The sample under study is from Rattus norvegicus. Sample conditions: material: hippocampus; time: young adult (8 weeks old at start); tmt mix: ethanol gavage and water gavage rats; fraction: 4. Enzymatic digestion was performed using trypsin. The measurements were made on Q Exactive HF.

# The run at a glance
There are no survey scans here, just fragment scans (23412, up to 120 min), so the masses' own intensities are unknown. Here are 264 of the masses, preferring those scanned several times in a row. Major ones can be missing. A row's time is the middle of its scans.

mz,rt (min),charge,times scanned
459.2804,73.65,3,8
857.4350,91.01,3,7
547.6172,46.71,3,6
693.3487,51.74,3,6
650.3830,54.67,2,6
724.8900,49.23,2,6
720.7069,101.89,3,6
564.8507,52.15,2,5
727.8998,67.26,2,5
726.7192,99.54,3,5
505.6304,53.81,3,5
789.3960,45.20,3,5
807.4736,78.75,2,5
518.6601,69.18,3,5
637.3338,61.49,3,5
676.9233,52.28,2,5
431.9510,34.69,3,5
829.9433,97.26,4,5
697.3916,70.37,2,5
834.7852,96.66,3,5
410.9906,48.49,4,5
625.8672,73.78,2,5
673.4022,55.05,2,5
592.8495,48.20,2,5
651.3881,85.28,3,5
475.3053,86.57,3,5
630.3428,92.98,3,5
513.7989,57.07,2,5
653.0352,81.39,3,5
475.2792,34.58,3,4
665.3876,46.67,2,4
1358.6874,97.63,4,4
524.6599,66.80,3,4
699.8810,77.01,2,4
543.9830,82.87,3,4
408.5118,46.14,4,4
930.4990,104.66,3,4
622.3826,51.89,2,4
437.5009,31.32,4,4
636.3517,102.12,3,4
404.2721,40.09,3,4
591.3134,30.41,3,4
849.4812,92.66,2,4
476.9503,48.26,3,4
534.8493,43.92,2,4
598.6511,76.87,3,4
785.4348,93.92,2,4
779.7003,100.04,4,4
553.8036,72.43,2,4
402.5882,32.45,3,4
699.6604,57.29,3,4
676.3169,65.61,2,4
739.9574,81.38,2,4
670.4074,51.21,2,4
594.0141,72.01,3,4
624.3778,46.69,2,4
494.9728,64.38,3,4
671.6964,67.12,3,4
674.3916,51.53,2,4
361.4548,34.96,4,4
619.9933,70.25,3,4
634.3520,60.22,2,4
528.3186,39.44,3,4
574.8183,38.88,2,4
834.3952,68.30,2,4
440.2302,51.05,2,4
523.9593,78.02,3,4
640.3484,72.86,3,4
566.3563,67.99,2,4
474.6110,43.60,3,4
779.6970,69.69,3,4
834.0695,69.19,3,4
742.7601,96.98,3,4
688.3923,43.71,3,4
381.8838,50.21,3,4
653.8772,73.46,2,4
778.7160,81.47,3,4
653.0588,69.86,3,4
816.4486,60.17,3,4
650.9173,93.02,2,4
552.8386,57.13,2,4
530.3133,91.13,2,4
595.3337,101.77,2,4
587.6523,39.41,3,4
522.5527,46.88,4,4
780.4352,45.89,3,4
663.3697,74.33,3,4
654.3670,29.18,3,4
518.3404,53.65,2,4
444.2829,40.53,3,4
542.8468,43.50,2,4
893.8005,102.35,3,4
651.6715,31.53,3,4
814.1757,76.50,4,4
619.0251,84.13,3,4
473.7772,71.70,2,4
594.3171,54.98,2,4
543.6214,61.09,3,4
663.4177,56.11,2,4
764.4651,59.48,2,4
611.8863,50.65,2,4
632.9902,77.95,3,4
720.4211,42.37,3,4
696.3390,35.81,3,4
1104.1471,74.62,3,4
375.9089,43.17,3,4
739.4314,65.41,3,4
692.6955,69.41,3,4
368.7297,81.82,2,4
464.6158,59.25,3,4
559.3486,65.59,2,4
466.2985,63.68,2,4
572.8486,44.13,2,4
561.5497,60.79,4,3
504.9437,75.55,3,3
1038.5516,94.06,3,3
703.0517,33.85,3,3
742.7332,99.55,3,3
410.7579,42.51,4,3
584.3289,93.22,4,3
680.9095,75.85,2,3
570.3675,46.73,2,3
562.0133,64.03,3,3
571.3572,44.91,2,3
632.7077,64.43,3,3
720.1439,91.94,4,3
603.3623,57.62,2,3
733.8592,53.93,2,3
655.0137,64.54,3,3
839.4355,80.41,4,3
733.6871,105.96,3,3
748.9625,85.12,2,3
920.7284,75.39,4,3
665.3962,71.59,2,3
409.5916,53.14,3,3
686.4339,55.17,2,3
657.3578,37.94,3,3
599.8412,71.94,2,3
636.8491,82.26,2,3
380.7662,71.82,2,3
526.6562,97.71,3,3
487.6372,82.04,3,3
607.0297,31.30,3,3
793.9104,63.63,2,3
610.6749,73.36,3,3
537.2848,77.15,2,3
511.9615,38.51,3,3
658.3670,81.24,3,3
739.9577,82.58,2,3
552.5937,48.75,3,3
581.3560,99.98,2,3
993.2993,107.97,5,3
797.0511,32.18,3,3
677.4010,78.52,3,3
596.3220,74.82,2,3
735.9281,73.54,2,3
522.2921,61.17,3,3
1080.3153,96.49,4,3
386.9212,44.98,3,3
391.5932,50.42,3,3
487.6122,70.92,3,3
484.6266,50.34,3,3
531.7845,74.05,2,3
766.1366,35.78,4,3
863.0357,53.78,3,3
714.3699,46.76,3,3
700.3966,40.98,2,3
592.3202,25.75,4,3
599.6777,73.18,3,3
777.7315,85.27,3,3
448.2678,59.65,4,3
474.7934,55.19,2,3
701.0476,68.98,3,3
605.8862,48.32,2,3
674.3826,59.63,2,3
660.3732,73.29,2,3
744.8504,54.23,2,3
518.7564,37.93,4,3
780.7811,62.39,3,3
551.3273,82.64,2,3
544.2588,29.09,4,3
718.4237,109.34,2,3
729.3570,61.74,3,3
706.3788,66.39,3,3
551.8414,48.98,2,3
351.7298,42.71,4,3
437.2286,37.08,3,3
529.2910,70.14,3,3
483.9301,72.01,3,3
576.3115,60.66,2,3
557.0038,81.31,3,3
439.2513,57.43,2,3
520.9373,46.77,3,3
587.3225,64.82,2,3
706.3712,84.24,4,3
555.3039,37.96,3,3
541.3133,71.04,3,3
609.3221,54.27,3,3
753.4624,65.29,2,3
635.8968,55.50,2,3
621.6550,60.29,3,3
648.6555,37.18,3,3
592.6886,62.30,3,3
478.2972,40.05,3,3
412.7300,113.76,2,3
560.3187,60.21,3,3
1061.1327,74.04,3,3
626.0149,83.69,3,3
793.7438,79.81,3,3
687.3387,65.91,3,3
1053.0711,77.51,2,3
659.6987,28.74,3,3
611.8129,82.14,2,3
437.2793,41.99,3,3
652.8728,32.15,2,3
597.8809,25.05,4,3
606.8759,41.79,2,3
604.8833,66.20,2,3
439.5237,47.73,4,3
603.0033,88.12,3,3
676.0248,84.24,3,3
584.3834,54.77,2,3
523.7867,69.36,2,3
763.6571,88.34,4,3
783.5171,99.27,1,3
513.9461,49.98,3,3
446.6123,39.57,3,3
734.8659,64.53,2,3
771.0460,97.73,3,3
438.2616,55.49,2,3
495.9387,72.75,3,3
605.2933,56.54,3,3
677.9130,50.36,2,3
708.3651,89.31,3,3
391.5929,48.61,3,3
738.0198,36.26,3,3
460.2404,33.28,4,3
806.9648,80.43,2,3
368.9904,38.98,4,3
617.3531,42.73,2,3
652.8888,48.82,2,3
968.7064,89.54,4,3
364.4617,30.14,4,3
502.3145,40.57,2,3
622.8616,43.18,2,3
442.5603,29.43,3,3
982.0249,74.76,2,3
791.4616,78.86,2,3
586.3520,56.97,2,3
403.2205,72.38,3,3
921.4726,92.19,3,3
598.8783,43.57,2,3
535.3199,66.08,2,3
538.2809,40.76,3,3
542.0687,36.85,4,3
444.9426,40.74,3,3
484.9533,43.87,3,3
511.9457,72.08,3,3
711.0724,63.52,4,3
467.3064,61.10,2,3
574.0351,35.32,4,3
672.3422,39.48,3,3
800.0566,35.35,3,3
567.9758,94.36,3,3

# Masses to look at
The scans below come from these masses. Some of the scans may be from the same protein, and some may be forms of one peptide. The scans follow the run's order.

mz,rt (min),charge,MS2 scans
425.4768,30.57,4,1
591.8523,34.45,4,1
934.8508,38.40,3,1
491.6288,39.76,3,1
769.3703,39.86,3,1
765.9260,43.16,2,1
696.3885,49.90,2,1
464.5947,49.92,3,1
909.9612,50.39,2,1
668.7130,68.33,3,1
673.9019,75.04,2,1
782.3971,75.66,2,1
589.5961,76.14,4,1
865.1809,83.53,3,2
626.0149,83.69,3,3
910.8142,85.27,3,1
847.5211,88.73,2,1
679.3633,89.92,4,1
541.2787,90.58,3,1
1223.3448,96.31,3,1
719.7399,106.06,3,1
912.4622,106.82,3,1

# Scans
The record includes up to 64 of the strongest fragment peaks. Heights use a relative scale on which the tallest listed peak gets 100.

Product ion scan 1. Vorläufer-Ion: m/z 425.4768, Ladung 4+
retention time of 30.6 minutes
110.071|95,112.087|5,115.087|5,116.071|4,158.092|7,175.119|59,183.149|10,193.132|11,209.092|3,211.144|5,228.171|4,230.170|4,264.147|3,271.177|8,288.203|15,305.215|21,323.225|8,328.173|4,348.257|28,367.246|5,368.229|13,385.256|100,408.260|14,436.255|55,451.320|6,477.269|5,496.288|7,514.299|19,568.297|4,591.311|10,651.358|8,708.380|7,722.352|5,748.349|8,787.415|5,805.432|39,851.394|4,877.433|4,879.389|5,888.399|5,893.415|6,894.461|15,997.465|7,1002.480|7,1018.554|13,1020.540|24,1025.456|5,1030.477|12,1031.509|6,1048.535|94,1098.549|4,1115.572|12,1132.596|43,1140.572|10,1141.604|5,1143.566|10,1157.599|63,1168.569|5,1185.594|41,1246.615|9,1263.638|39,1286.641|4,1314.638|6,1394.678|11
ID: (+304.21)-MMNGRPGHEPLR (99%)
Assignments:
- y1, 175.119
- y2, 288.203
- y3, 385.256
- y3++, 193.132
- y4, 514.299
- y5, 651.358
- y6, 708.380
- y7, 805.432
- y9, 1018.554
- y10, 1132.596
- y11, 1263.638
- b1, 436.255
- b5, 894.461
- b7, 1048.535
- b8, 1185.594
- b9, 1314.638
- y1-NH3, 158.092
- y2-NH3, 271.177
- y3-H2O, 367.246
- y3-NH3, 368.229
- y4-H2O, 496.288
- y7-H2O, 787.415
- y10-NH3, 1115.572
- y11-NH3, 1246.615
- b5-NH3, 877.433
- b7-NH3, 1031.509
- b8-NH3, 1168.569
- a1, 408.260
- a7, 1020.540
- a8, 1157.599
- a9, 1286.641
- int PL-CO, 183.149
- int PL, 211.144
- int NGR, 328.173
- H immonium, 110.071
- R-NH3 immonium, 112.087
- whole tag, 305.215

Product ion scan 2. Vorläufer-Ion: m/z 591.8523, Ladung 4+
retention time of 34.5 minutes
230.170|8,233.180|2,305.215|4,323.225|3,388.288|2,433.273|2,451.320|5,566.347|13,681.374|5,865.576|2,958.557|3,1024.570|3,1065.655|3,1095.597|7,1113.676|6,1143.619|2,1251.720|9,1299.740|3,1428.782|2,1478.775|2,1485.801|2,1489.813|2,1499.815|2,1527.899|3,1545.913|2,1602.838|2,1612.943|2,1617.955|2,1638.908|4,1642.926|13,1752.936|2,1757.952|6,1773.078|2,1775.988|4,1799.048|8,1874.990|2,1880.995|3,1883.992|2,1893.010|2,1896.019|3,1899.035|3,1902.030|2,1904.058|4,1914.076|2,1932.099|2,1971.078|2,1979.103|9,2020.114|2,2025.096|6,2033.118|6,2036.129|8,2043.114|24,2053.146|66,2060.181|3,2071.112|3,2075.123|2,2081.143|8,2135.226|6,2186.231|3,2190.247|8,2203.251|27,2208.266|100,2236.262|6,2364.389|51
ID: (+304.21)-QK(+304.21)AEADK(+304.21)N(+0.98)DK(+304.21) (90%)
Assignments:
- y1, 451.320
- y2, 566.347
- y3, 681.374
- y4, 1113.676
- y6, 1299.740
- y7, 1428.782
- y8, 1499.815
- b1, 433.273
- b2, 865.576
- b4, 1065.655
- b6, 1251.720
- b8, 1799.048
- b9, 1914.076
- precursor, 2364.389
- whole tag, 305.215

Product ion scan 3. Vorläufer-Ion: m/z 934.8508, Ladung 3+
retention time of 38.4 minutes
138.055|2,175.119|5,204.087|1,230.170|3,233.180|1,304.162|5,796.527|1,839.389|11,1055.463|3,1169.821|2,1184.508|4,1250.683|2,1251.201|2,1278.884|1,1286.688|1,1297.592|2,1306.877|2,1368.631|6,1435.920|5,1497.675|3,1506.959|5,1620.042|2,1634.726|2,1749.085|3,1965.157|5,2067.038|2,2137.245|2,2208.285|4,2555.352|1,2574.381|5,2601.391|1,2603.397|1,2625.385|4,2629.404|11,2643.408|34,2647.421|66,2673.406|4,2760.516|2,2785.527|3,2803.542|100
ID: no confident match

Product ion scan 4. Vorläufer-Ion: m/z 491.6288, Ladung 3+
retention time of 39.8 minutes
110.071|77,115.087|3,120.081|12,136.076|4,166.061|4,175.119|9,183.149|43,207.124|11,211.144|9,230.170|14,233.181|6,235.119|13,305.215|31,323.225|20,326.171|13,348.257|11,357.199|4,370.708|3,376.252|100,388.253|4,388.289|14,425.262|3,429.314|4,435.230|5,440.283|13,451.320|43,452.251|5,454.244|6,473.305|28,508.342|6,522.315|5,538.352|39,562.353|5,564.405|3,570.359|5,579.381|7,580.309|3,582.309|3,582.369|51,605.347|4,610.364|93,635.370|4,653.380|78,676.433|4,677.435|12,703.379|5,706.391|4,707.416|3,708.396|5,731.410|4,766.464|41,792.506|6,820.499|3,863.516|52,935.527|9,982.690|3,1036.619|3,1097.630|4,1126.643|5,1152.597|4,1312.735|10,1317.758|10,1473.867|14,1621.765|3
ID: (+304.21)-APHPLDSK(+304.21) (99%)
Assignments:
- y1, 451.320
- y2, 538.352
- y3, 653.380
- y4, 766.464
- y5, 863.516
- y7, 1097.630
- b1, 376.252
- b2, 473.305
- b3, 610.364
- b4, 707.416
- b5, 820.499
- b6, 935.527
- y3-H2O, 635.370
- a1, 348.257
- a3, 582.369
- a5, 792.506
- int PL-CO, 183.149
- int PH-CO, 207.124
- int PL, 211.144
- int PH, 235.119
- int PLD, 326.171
- H immonium, 110.071
- whole tag, 305.215

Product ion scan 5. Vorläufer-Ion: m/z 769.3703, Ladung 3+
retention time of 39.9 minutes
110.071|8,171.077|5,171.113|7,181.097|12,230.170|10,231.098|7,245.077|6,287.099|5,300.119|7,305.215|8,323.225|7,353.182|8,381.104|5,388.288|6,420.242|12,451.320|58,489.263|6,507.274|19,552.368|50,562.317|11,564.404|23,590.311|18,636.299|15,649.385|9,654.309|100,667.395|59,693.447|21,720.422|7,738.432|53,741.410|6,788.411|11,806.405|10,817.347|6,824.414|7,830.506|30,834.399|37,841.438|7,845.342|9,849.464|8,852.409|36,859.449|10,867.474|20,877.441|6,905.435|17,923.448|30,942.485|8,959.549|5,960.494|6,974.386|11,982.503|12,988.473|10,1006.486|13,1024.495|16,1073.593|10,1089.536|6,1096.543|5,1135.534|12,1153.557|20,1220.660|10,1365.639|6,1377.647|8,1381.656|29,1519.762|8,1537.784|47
ID: (+304.21)-DSM(+15.99)PTATEGNDEADTK(+304.21) (99%)
Assignments:
- y1, 451.320
- y2, 552.368
- y3, 667.395
- y4, 738.432
- y5, 867.474
- y6, 982.503
- y7, 1096.543
- b1, 420.242
- b2, 507.274
- b3, 654.309
- b5, 852.409
- b6, 923.448
- b7, 1024.495
- y3-H2O, 649.385
- y4-H2O, 720.422
- y5-H2O, 849.464
- y10-H2O, 1365.639
- b2-H2O, 489.263
- b3-CH4SO, 590.311
- b3-H2O, 636.299
- b5-CH4SO, 788.411
- b5-H2O, 834.399
- b6-CH4SO, 859.449
- b6-H2O, 905.435
- b7-CH4SO, 960.494
- b7-H2O, 1006.486
- b8-CH4SO, 1089.536
- b8-H2O, 1135.534
- a5, 824.414
- precursor++, 1153.557
- int TE, 231.098
- int DE, 245.077
- int GND, 287.099
- whole tag, 305.215

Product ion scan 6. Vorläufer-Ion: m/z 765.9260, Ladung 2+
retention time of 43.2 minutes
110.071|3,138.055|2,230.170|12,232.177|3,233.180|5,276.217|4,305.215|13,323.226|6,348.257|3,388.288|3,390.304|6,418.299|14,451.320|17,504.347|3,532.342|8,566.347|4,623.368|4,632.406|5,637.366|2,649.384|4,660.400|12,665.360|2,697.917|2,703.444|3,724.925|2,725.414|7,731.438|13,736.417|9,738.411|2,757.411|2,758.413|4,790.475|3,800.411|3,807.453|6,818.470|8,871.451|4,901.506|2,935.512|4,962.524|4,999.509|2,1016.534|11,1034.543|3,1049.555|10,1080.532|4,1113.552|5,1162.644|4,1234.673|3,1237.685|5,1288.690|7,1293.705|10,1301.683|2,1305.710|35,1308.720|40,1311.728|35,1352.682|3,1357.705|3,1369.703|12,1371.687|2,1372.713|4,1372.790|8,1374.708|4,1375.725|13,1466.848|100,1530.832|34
ID: (+304.21)-LNQASM(+15.99)DK(+304.21) (99%)
Assignments:
- y1, 451.320
- y2, 566.347
- y4, 800.411
- y5, 871.451
- y6, 999.509
- y7, 1113.552
- b1, 418.299
- b2, 532.342
- b3, 660.400
- b4, 731.438
- b5, 818.470
- b7, 1080.532
- y3-CH4SO, 649.384
- y4-CH4SO, 736.417
- y5-CH4SO, 807.453
- y6-CH4SO, 935.512
- y7-CH4SO, 1049.555
- b6-CH4SO, 901.506
- b7-CH4SO, 1016.534
- a1, 390.304
- a2, 504.347
- a3, 632.406
- a4, 703.444
- a5, 790.475
- precursor-NH3++, 757.411
- whole tag, 305.215

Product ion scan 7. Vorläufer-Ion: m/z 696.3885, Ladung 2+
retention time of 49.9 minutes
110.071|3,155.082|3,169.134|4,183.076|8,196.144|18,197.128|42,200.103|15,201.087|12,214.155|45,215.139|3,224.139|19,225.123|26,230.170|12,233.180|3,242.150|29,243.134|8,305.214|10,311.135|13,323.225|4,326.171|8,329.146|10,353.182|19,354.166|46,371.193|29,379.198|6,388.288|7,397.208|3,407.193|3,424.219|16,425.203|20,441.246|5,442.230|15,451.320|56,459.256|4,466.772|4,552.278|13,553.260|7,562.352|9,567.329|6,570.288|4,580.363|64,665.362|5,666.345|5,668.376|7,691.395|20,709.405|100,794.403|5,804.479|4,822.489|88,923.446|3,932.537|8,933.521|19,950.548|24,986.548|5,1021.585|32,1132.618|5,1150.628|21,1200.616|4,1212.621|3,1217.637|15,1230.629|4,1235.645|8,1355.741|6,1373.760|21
ID: QLEAQLEEK(+304.21) (99%)
Assignments:
- y1, 451.320
- y2, 580.363
- y3, 709.405
- y4, 822.489
- y5, 950.548
- y6, 1021.585
- y7, 1150.628
- b2, 242.150
- b3, 371.193
- b4, 442.230
- b5, 570.288
- y2-H2O, 562.352
- y3-H2O, 691.395
- y4-H2O, 804.479
- y5-H2O, 932.537
- y5-NH3, 933.521
- y5-H2O++, 466.772
- y7-H2O, 1132.618
- b2-H2O, 224.139
- b2-NH3, 225.123
- b3-H2O, 353.182
- b3-NH3, 354.166
- b4-H2O, 424.219
- b4-NH3, 425.203
- b5-H2O, 552.278
- b5-NH3, 553.260
- b6-H2O, 665.362
- b6-NH3, 666.345
- b7-H2O, 794.403
- b8-H2O, 923.446
- a2, 214.155
- int EA-H2O, 183.076
- int AQ, 200.103
- int EA, 201.087
- int LE-CO, 215.139
- int LE, 243.134
- int EAQ-H2O, 311.135
- int EAQ, 329.146
- whole tag, 305.214

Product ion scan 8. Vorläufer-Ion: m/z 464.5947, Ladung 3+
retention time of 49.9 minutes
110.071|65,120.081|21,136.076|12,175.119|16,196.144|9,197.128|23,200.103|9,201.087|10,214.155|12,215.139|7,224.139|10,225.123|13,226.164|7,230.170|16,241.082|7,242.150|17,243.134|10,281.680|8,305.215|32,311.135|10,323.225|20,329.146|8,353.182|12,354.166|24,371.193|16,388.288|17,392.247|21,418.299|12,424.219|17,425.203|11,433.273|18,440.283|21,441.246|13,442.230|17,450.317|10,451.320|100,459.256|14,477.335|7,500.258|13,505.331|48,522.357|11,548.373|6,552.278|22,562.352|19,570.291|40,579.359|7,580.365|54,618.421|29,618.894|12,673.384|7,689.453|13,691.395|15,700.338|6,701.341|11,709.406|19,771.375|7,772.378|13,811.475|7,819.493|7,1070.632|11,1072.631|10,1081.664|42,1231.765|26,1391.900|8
The same neutral mass as scan 7, at another charge and at about the same time. Shared peaks include scan 7's b2, b3, b4, b5, y1, y2 and y3.
ID: QLEAQLEEK(+304.21) (99%)
Assignments:
- y1, 451.320
- y1++, 226.164
- y2, 580.365
- y3, 709.406
- b2, 242.150
- b3, 371.193
- b4, 442.230
- b5, 570.291
- y2-H2O, 562.352
- y2-H2O++, 281.680
- y3-H2O, 691.395
- b2-H2O, 224.139
- b2-NH3, 225.123
- b3-H2O, 353.182
- b3-NH3, 354.166
- b4-H2O, 424.219
- b4-NH3, 425.203
- b5-H2O, 552.278
- a2, 214.155
- int EAQ-H2O, 311.135
- int EAQ, 329.146
- whole tag, 305.215

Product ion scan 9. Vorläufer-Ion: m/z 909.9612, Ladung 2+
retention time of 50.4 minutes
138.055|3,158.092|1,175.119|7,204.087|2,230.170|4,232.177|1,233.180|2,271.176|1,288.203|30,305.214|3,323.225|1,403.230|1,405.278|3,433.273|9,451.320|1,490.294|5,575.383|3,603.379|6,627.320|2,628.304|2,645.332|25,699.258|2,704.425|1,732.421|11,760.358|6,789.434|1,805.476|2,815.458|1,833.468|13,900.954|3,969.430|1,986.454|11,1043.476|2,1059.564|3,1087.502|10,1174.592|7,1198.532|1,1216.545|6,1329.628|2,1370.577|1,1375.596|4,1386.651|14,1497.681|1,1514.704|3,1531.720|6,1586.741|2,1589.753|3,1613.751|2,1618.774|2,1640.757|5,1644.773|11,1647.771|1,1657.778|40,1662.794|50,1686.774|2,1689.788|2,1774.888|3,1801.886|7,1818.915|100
ID: (+304.21)-QGIETPEDQNDLR (99%)
Assignments:
- y1, 175.119
- y2, 288.203
- y3, 403.230
- y5, 645.332
- y6, 760.358
- y8, 986.454
- y9, 1087.502
- y10, 1216.545
- y11, 1329.628
- y12, 1386.651
- b1, 433.273
- b2, 490.294
- b3, 603.379
- b4, 732.421
- b5, 833.468
- b7, 1059.564
- b8, 1174.592
- b11, 1531.720
- y1-NH3, 158.092
- y2-NH3, 271.176
- y5-H2O, 627.320
- y5-NH3, 628.304
- y8-NH3, 969.430
- y10-H2O, 1198.532
- b5-H2O, 815.458
- b11-NH3, 1514.704
- a1, 405.278
- a3, 575.383
- a4, 704.425
- a5, 805.476
- precursor-H2O++, 900.954
- precursor, 1818.915
- int PEDQND, 699.258
- whole tag, 305.214

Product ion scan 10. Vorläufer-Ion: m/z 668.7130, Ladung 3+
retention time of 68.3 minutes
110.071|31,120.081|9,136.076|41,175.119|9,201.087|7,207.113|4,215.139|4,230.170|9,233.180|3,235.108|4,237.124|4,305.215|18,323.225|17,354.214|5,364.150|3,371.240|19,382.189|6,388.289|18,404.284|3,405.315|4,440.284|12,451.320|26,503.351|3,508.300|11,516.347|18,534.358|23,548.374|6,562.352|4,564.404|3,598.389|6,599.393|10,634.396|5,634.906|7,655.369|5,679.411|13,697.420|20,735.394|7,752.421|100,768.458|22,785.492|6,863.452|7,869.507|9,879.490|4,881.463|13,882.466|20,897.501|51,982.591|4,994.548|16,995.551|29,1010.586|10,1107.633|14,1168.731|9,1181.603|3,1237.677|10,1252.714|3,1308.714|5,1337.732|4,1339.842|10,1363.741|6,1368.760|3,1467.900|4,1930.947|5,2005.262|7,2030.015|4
ID: K(+304.21)TYAEILEPFHPVR (98%)
Assignments:
- y1, 175.119
- y3, 371.240
- y4, 508.300
- y5, 655.369
- y6, 752.421
- y7, 881.463
- y8, 994.548
- y9, 1107.633
- b2, 534.358
- b3, 697.420
- b4, 768.458
- b5, 897.501
- b6, 1010.586
- b8, 1252.714
- y3-NH3, 354.214
- y6-NH3, 735.394
- y7-H2O, 863.452
- b2-H2O, 516.347
- b3-H2O, 679.411
- b5-H2O, 879.490
- a1, 405.315
- a5, 869.507
- a6, 982.591
- int AE, 201.087
- int YA-CO, 207.113
- int YA, 235.108
- int YAE, 364.150
- int PFH, 382.189
- H immonium, 110.071
- F immonium, 120.081
- Y immonium, 136.076
- whole tag, 305.215

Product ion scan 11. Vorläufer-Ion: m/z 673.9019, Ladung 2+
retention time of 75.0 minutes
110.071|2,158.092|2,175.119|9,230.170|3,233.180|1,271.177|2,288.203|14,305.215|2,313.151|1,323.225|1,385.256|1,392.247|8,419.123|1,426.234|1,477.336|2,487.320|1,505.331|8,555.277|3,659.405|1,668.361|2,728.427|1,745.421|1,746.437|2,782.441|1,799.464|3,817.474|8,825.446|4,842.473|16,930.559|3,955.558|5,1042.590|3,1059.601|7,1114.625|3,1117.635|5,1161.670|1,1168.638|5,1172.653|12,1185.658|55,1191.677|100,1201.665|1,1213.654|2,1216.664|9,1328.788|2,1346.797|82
ID: (+304.21)-SLPGSALELR (99%)
Assignments:
- y1, 175.119
- y2, 288.203
- y7, 745.421
- y8, 842.473
- y9, 955.558
- b1, 392.247
- b2, 505.331
- b4, 659.405
- b5, 746.437
- b6, 817.474
- b7, 930.559
- b8, 1059.601
- y1-NH3, 158.092
- y2-NH3, 271.177
- y8-NH3, 825.446
- b2-H2O, 487.320
- b5-H2O, 728.427
- b6-H2O, 799.464
- a2, 477.336
- precursor, 1346.797
- int PGSA, 313.151
- int PGSAL, 426.234
- int PGSALE, 555.277
- whole tag, 305.215

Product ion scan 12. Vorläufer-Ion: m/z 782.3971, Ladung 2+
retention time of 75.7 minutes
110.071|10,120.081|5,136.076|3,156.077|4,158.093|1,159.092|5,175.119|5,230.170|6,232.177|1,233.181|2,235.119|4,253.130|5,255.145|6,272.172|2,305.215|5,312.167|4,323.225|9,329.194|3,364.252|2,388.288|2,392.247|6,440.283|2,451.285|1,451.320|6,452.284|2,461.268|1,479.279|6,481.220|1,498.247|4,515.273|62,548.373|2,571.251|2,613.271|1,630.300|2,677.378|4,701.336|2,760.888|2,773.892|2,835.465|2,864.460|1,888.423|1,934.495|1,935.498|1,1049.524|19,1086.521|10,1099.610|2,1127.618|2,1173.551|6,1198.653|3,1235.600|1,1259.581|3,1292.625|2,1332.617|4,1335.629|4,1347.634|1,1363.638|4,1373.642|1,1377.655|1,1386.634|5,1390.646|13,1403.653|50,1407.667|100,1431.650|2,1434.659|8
ID: (+304.21)-SSPTWADWGPR (99%)
Assignments:
- y1, 175.119
- y2, 272.172
- y3, 329.194
- y4, 515.273
- y5, 630.300
- y6, 701.336
- b1, 392.247
- b2, 479.279
- b4, 677.378
- b6, 934.495
- b7, 1049.524
- b8, 1235.600
- b9, 1292.625
- y1-NH3, 158.093
- y2-NH3, 255.145
- y3-NH3, 312.167
- y4-NH3, 498.247
- y5-NH3, 613.271
- b2-H2O, 461.268
- a1, 364.252
- a2, 451.285
- precursor-NH3++, 773.892
- int PTWAD, 571.251
- W immonium, 159.092
- whole tag, 305.215
- b6 iso1, 935.498

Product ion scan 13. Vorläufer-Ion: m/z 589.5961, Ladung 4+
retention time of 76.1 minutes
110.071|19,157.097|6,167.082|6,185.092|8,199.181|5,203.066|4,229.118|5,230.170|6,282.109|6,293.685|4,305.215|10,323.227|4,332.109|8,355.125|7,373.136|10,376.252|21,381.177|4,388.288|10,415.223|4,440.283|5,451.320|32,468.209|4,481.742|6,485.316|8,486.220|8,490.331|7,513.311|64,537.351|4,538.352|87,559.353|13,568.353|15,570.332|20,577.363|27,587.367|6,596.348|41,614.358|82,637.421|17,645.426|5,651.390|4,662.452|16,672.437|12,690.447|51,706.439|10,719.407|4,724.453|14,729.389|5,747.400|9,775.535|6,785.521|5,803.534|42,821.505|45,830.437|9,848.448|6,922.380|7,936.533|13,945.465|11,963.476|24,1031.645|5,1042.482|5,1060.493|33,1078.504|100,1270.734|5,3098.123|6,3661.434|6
ID: K(+304.21)GSLLIDSSTIDPSVSK(+304.21) (95%)
Assignments:
- y1, 451.320
- y2, 538.352
- y3, 637.421
- y4, 724.453
- y5, 821.505
- y6, 936.533
- b2, 490.331
- b3, 577.363
- b4, 690.447
- b5, 803.534
- b7, 1031.645
- y4-H2O, 706.439
- b3-H2O, 559.353
- b4-H2O, 672.437
- b5-H2O, 785.521
- a4, 662.452
- a5, 775.535
- whole tag, 305.215

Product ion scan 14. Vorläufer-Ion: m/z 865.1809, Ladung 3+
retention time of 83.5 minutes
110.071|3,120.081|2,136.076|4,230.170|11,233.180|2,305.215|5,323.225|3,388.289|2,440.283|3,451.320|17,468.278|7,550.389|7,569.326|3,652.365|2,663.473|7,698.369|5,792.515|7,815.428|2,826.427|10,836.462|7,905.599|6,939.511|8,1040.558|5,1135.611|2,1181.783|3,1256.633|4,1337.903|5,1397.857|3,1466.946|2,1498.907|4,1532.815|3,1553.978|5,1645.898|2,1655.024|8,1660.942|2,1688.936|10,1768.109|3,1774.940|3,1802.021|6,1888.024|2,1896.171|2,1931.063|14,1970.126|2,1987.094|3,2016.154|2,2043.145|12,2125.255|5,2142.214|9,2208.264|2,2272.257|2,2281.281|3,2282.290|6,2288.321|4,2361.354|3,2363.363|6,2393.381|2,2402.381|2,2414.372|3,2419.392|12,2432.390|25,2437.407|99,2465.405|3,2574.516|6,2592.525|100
ID: (+304.21)-YTEQITSEK(+304.21)LELVK(+304.21) (99%)
Assignments:
- y1, 451.320
- y2, 550.389
- y3, 663.473
- y4, 792.515
- y5, 905.599
- y6, 1337.903
- y7, 1466.946
- y8, 1553.978
- y9, 1655.024
- y10, 1768.109
- y11, 1896.171
- b1, 468.278
- b2, 569.326
- b3, 698.369
- b4, 826.427
- b5, 939.511
- b6, 1040.558
- b8, 1256.633
- b9, 1688.936
- b10, 1802.021
- b11, 1931.063
- b9-NH3++, 836.462
- a1, 440.283
- a9, 1660.942
- Y immonium, 136.076
- whole tag, 305.215

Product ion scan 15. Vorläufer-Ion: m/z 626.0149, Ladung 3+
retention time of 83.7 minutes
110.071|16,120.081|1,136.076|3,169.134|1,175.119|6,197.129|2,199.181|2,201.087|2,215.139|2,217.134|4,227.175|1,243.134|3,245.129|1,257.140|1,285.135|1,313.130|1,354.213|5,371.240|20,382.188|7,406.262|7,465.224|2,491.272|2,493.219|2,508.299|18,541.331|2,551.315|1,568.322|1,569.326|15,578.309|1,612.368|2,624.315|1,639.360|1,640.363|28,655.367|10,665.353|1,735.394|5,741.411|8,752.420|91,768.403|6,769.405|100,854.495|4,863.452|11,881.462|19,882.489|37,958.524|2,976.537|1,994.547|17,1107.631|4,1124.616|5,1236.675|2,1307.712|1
Compared with scan 10, this peptide measures about 128.09 Da lighter. The peaks in common include scan 10's y1, y3, y4, y5, y6, y7, y8 and y9. Moved by the same mass: that scan's b2 to 406.262 (b1 here), b3 to 569.326 (b2 here), b4 to 640.363 (b3 here), b5 to 769.405 (b4 here), b6 to 882.489 (b5 here).
ID: (+304.21)-TYAEILEPFHPVR (99%)
Assignments:
- y1, 175.119
- y3, 371.240
- y4, 508.299
- y5, 655.367
- y6, 752.420
- y7, 881.462
- y8, 994.547
- y9, 1107.631
- y10, 1236.675
- y11, 1307.712
- b1, 406.262
- b2, 569.326
- b3, 640.363
- b4, 769.405
- b5, 882.489
- b7, 1124.616
- y3-NH3, 354.213
- y4-NH3, 491.272
- y6-NH3, 735.394
- y7-H2O, 863.452
- y8-H2O, 976.537
- b2-H2O, 551.315
- a2, 541.331
- a3, 612.368
- a4, 741.411
- a5, 854.495
- int PV-CO, 169.134
- int PV, 197.129
- int IL-CO, 199.181
- int AE, 201.087
- int EI-CO, 215.139
- int PF-CO, 217.134
- int IL, 227.175
- int EI, 243.134
- int PF, 245.129
- int FH-CO, 257.140
- int FH, 285.135
- int PFH, 382.188
- int PFHPV, 578.309
- H immonium, 110.071
- F immonium, 120.081
- Y immonium, 136.076

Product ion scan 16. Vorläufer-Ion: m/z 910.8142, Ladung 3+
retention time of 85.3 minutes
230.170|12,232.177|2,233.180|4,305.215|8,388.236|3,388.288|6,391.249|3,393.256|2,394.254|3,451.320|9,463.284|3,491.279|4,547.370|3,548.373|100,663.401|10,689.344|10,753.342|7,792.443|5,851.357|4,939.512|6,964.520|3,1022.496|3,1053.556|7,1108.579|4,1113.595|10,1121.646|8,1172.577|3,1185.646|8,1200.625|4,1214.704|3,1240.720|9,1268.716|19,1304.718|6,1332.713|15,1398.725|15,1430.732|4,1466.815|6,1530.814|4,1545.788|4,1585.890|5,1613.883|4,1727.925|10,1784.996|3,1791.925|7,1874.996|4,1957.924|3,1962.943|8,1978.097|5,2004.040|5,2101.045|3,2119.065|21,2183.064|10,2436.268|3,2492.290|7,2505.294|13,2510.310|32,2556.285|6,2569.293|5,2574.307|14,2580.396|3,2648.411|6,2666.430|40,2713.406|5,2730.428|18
ID: (+304.21)-GEM(+15.99)DK(+304.21)FPTFNFEDPK(+304.21) (99%)
Assignments:
- y1, 451.320
- y2, 548.373
- y3, 663.401
- y4, 792.443
- y5, 939.512
- y6, 1053.556
- y7, 1200.625
- y9, 1398.725
- y10, 1545.788
- y11, 1978.097
- b2, 491.279
- b4, 753.342
- b5, 1185.646
- b6, 1332.713
- b8, 1530.814
- b10, 1791.925
- b13, 2183.064
- b4-CH4SO, 689.344
- b5-CH4SO, 1121.646
- b6-CH4SO, 1268.716
- b8-CH4SO, 1466.815
- b9-CH4SO, 1613.883
- b10-CH4SO, 1727.925
- b11-CH4SO, 1874.996
- b12-CH4SO, 2004.040
- b13-CH4SO, 2119.065
- a2, 463.284
- a6, 1304.718
- precursor, 2730.428
- whole tag, 305.215

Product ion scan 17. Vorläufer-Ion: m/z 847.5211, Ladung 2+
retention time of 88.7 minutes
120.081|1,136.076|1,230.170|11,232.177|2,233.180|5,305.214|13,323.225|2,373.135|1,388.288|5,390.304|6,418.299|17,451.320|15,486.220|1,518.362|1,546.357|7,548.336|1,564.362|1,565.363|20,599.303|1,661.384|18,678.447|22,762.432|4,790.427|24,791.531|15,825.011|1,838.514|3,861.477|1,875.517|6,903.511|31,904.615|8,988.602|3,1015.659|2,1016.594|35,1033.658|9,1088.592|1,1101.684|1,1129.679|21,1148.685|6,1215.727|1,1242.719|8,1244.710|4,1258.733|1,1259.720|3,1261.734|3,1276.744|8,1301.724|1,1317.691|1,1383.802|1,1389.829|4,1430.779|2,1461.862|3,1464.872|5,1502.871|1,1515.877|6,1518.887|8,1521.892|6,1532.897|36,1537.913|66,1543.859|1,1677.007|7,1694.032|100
ID: (+304.21)-LQDELLLNK(+304.21) (99%)
Assignments:
- y1, 451.320
- y2, 565.363
- y3, 678.447
- y4, 791.531
- y5, 904.615
- y6, 1033.658
- y7, 1148.685
- y8, 1276.744
- b1, 418.299
- b2, 546.357
- b3, 661.384
- b4, 790.427
- b5, 903.511
- b6, 1016.594
- b7, 1129.679
- y2-NH3, 548.336
- y8-H2O, 1258.733
- y8-NH3, 1259.720
- a1, 390.304
- a2, 518.362
- a4, 762.432
- a5, 875.517
- a6, 988.602
- a7, 1101.684
- precursor-H2O++, 838.514
- precursor, 1694.032
- int QDE, 373.135
- int QDEL, 486.220
- whole tag, 305.214

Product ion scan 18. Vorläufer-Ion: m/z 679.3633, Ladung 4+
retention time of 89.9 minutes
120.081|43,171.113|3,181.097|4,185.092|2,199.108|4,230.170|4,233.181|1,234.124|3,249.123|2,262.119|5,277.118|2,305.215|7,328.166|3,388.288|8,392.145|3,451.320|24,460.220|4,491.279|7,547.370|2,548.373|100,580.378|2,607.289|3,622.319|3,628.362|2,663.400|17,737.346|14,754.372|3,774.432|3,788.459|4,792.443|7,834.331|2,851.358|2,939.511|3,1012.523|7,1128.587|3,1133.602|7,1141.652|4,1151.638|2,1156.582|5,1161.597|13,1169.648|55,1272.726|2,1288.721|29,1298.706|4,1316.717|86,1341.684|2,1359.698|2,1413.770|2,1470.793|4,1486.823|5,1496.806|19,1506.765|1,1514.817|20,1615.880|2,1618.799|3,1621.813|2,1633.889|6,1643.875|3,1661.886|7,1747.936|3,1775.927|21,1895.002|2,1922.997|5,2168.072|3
Against scan 16, this peptide measures about 16.00 Da lighter. Recurring here: that scan's b2, y1, y2, y3, y4 and y5. Moved by the same mass: that scan's b4 to 737.346, b5 to 1169.648, b6 to 1316.717, b8 to 1514.817, b10 to 1775.927.
ID: (+304.21)-GEMDK(+304.21)FPTFNFEDPK(+304.21) (99%)
Assignments:
- y1, 451.320
- y2, 548.373
- y3, 663.400
- y4, 792.443
- y5, 939.511
- b2, 491.279
- b3, 622.319
- b4, 737.346
- b5, 1169.648
- b6, 1316.717
- b7, 1413.770
- b8, 1514.817
- b9, 1661.886
- b10, 1775.927
- b11, 1922.997
- y4-H2O, 774.432
- b5-H2O, 1151.638
- b6-H2O, 1298.706
- b8-H2O, 1496.806
- b9-H2O, 1643.875
- a5, 1141.652
- a6, 1288.721
- a8, 1486.823
- a9, 1633.889
- a10, 1747.936
- a11, 1895.002
- int PT-CO, 171.113
- int PT-H2O, 181.097
- int PT, 199.108
- int FN-CO, 234.124
- int TF, 249.123
- int FN, 262.119
- int FE, 277.118
- int FED, 392.145
- int PTFN, 460.220
- int K(+304.21)F, 580.378
- int PTFNF, 607.289
- F immonium, 120.081
- whole tag, 305.215

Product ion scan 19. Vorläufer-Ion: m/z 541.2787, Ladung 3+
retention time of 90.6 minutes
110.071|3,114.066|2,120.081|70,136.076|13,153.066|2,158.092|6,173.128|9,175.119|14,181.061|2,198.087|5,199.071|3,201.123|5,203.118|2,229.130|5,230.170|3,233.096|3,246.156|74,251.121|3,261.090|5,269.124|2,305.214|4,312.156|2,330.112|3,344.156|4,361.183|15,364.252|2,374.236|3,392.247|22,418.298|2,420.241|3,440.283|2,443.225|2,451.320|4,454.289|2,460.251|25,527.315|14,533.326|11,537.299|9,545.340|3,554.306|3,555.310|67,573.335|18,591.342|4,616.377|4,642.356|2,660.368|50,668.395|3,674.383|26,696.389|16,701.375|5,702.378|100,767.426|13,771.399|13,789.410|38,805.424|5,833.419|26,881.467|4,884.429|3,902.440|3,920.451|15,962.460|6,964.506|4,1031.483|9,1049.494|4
ID: (+304.21)-SYFMESLVDAR (99%)
Assignments:
- y1, 175.119
- y2, 246.156
- y3, 361.183
- y4, 460.251
- y5, 573.335
- y6, 660.368
- y7, 789.410
- y8, 920.451
- b1, 392.247
- b2, 555.310
- b3, 702.378
- b4, 833.419
- b5, 962.460
- b6, 1049.494
- y1-NH3, 158.092
- y2-NH3, 229.130
- y3-NH3, 344.156
- y4-NH3, 443.225
- y6-H2O, 642.356
- y7-H2O, 771.399
- y8-H2O, 902.440
- b2-H2O, 537.299
- b6-H2O, 1031.483
- a1, 364.252
- a2, 527.315
- a3, 674.383
- a4, 805.424
- int SL-CO, 173.128
- int SL, 201.123
- int ME-CO, 233.096
- int ME, 261.090
- F immonium, 120.081
- Y immonium, 136.076
- whole tag, 305.214

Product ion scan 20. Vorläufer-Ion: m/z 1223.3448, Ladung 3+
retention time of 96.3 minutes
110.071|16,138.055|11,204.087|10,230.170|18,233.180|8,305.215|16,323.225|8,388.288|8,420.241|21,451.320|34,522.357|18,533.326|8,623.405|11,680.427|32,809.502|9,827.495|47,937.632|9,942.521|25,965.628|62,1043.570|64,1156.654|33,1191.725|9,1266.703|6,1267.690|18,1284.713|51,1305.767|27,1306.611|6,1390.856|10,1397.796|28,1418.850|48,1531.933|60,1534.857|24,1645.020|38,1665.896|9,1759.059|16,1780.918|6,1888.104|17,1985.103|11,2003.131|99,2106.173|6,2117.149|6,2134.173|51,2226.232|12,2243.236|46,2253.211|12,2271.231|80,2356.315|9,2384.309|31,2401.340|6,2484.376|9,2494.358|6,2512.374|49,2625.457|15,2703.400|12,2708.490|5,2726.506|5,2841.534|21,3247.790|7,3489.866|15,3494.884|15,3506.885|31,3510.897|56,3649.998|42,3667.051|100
ID: (+304.21)-DLK(+304.21)PENILLNEDMHIQITDFGTAK(+304.21) (99%)
Assignments:
- y1, 451.320
- y2, 522.357
- y3, 623.405
- y4, 680.427
- y5, 827.495
- y6, 942.521
- y7, 1043.570
- y8, 1156.654
- y9, 1284.713
- y10, 1397.796
- y11, 1534.857
- y12, 1665.896
- y13, 1780.918
- y21, 2703.400
- b1, 420.241
- b2, 533.326
- b3, 965.628
- b5, 1191.725
- b6, 1305.767
- b7, 1418.850
- b8, 1531.933
- b9, 1645.020
- b10, 1759.059
- b11, 1888.104
- b12, 2003.131
- b13, 2134.173
- b14, 2271.231
- b15, 2384.309
- b16, 2512.374
- b17, 2625.457
- b18, 2726.506
- b19, 2841.534
- y9-H2O, 1266.703
- y9-NH3, 1267.690
- b13-NH3, 2117.149
- b14-H2O, 2253.211
- b16-H2O, 2494.358
- b18-H2O, 2708.490
- a3, 937.632
- a7, 1390.856
- a13, 2106.173
- a14, 2243.236
- a15, 2356.315
- a16, 2484.376
- H immonium, 110.071
- whole tag, 305.215

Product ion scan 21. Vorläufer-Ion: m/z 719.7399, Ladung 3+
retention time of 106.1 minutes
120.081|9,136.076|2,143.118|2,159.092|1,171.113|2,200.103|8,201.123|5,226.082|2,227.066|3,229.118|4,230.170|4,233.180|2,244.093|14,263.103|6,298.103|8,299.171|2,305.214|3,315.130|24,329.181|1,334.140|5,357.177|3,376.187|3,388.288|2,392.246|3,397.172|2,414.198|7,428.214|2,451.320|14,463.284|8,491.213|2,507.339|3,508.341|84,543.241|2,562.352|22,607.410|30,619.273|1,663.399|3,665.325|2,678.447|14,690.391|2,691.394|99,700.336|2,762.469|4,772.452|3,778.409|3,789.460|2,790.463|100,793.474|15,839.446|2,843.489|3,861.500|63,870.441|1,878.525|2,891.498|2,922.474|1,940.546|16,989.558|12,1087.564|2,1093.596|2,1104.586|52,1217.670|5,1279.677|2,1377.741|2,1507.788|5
ID: (+304.21)-SAVEVAQDIFDAVGK(+304.21) (99%)
Assignments:
- y1, 451.320
- y2, 508.341
- y3, 607.410
- y4, 678.447
- y5, 793.474
- y6, 940.546
- b1, 392.246
- b2, 463.284
- b3, 562.352
- b4, 691.394
- b5, 790.463
- b6, 861.500
- b7, 989.558
- b8, 1104.586
- b9, 1217.670
- y9-NH3, 1279.677
- y13-NH3++, 839.446
- b5-H2O, 772.452
- b6-H2O, 843.489
- b8-NH3, 1087.564
- a4, 663.399
- a5, 762.469
- int AV-CO, 143.118
- int AV, 171.113
- int AQ, 200.103
- int VE-CO, 201.123
- int VE, 229.118
- int QD, 244.093
- int FD, 263.103
- int VAQ, 299.171
- int AQD, 315.130
- int FDA, 334.140
- int QDI, 357.177
- int DIF, 376.187
- int VAQD, 414.198
- int EVAQ, 428.214
- int DIFD, 491.213
- F immonium, 120.081
- whole tag, 305.214

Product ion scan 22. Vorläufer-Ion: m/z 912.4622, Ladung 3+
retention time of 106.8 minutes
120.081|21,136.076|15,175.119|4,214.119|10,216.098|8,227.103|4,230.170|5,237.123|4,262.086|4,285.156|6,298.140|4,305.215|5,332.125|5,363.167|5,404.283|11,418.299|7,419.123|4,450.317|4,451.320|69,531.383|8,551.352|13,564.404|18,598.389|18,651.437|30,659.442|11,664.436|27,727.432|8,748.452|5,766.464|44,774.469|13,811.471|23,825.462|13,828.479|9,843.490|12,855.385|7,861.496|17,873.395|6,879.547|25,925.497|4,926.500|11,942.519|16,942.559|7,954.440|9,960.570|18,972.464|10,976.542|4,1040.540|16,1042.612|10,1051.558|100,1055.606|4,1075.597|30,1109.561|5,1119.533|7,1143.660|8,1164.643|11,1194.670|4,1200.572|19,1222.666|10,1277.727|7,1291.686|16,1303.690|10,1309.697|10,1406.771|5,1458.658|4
ID: (+304.21)-VFIM(+15.99)DNC(+57.02)EELIPEYLNFIR (99%)
Assignments:
- y1, 175.119
- y6, 825.462
- y8, 1051.558
- y9, 1164.643
- y10, 1277.727
- y11, 1406.771
- b1, 404.283
- b2, 551.352
- b3, 664.436
- b4, 811.471
- b5, 926.500
- b6, 1040.540
- b7, 1200.572
- b9, 1458.658
- y15-NH3++, 954.440
- b6-CH4SO, 976.542
- int C(+57.02)EE, 419.123
- F immonium, 120.081
- Y immonium, 136.076
- whole tag, 305.215

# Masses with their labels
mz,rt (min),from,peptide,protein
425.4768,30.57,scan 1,(+304.21)-MMNGRPGHEPLR,Ndufc2
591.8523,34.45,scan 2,(+304.21)-QK(+304.21)AEADK(+304.21)N(+0.98)DK(+304.21),Hsp90aa1 (or a close relative)
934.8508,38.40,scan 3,unknown,-
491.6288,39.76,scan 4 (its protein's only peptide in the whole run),(+304.21)-APHPLDSK(+304.21),Med13l (rests on one peptide)
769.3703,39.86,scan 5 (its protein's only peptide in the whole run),(+304.21)-DSM(+15.99)PTATEGNDEADTK(+304.21),Eefsec (rests on one peptide)
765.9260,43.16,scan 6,(+304.21)-LNQASM(+15.99)DK(+304.21),Oscp1
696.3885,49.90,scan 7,QLEAQLEEK(+304.21),Ppfia3
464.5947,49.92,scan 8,QLEAQLEEK(+304.21),Ppfia3
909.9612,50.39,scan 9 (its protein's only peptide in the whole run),(+304.21)-QGIETPEDQNDLR,Sf1 (rests on one peptide)
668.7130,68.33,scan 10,K(+304.21)TYAEILEPFHPVR,Ndufc2
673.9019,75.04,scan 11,(+304.21)-SLPGSALELR,Ppfia3
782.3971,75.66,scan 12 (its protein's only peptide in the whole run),(+304.21)-SSPTWADWGPR,Ajm1 (rests on one peptide)
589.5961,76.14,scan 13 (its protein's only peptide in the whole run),K(+304.21)GSLLIDSSTIDPSVSK(+304.21),Hibadh (rests on one peptide)
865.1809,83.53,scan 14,(+304.21)-YTEQITSEK(+304.21)LELVK(+304.21),Ndufa5
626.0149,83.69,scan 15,(+304.21)-TYAEILEPFHPVR,Ndufc2
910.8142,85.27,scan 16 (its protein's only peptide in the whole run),(+304.21)-GEM(+15.99)DK(+304.21)FPTFNFEDPK(+304.21),Atp5pf (rests on one peptide)
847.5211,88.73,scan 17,(+304.21)-LQDELLLNK(+304.21),Ppfia3
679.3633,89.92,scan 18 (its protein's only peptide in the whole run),(+304.21)-GEMDK(+304.21)FPTFNFEDPK(+304.21),Atp5pf (rests on one peptide)
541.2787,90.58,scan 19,(+304.21)-SYFMESLVDAR,Ppfia3
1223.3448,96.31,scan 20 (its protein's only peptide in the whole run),(+304.21)-DLK(+304.21)PENILLNEDMHIQITDFGTAK(+304.21),Pdpk1 (rests on one peptide)
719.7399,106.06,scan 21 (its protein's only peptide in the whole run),(+304.21)-SAVEVAQDIFDAVGK(+304.21),Dhrs7b (rests on one peptide)
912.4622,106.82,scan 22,(+304.21)-VFIM(+15.99)DNC(+57.02)EELIPEYLNFIR,Hsp90aa1

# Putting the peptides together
- Scans 1, 10 and 15: 3 peptides of NADH dehydrogenase [ubiquinone] 1 subunit C2 (Ndufc2, A6I691). These scans cover residues 1-12 and 107-120 of its 120 residues.
- Scans 2 and 22: 2 peptides of Heat shock protein HSP 90-alpha (Hsp90aa1, P82995). These scans cover residues 369-387 and 649-658 of its 733 residues. 1 of the peptides could also come from a close relative.
- Scans 7, 8, 11, 17 and 19: 4 peptides of Liprin-alpha-3 (Ppfia3, Q91Z79). These scans cover residues 401-409, 472-480, 507-516 and 970-980 of its 1192 residues.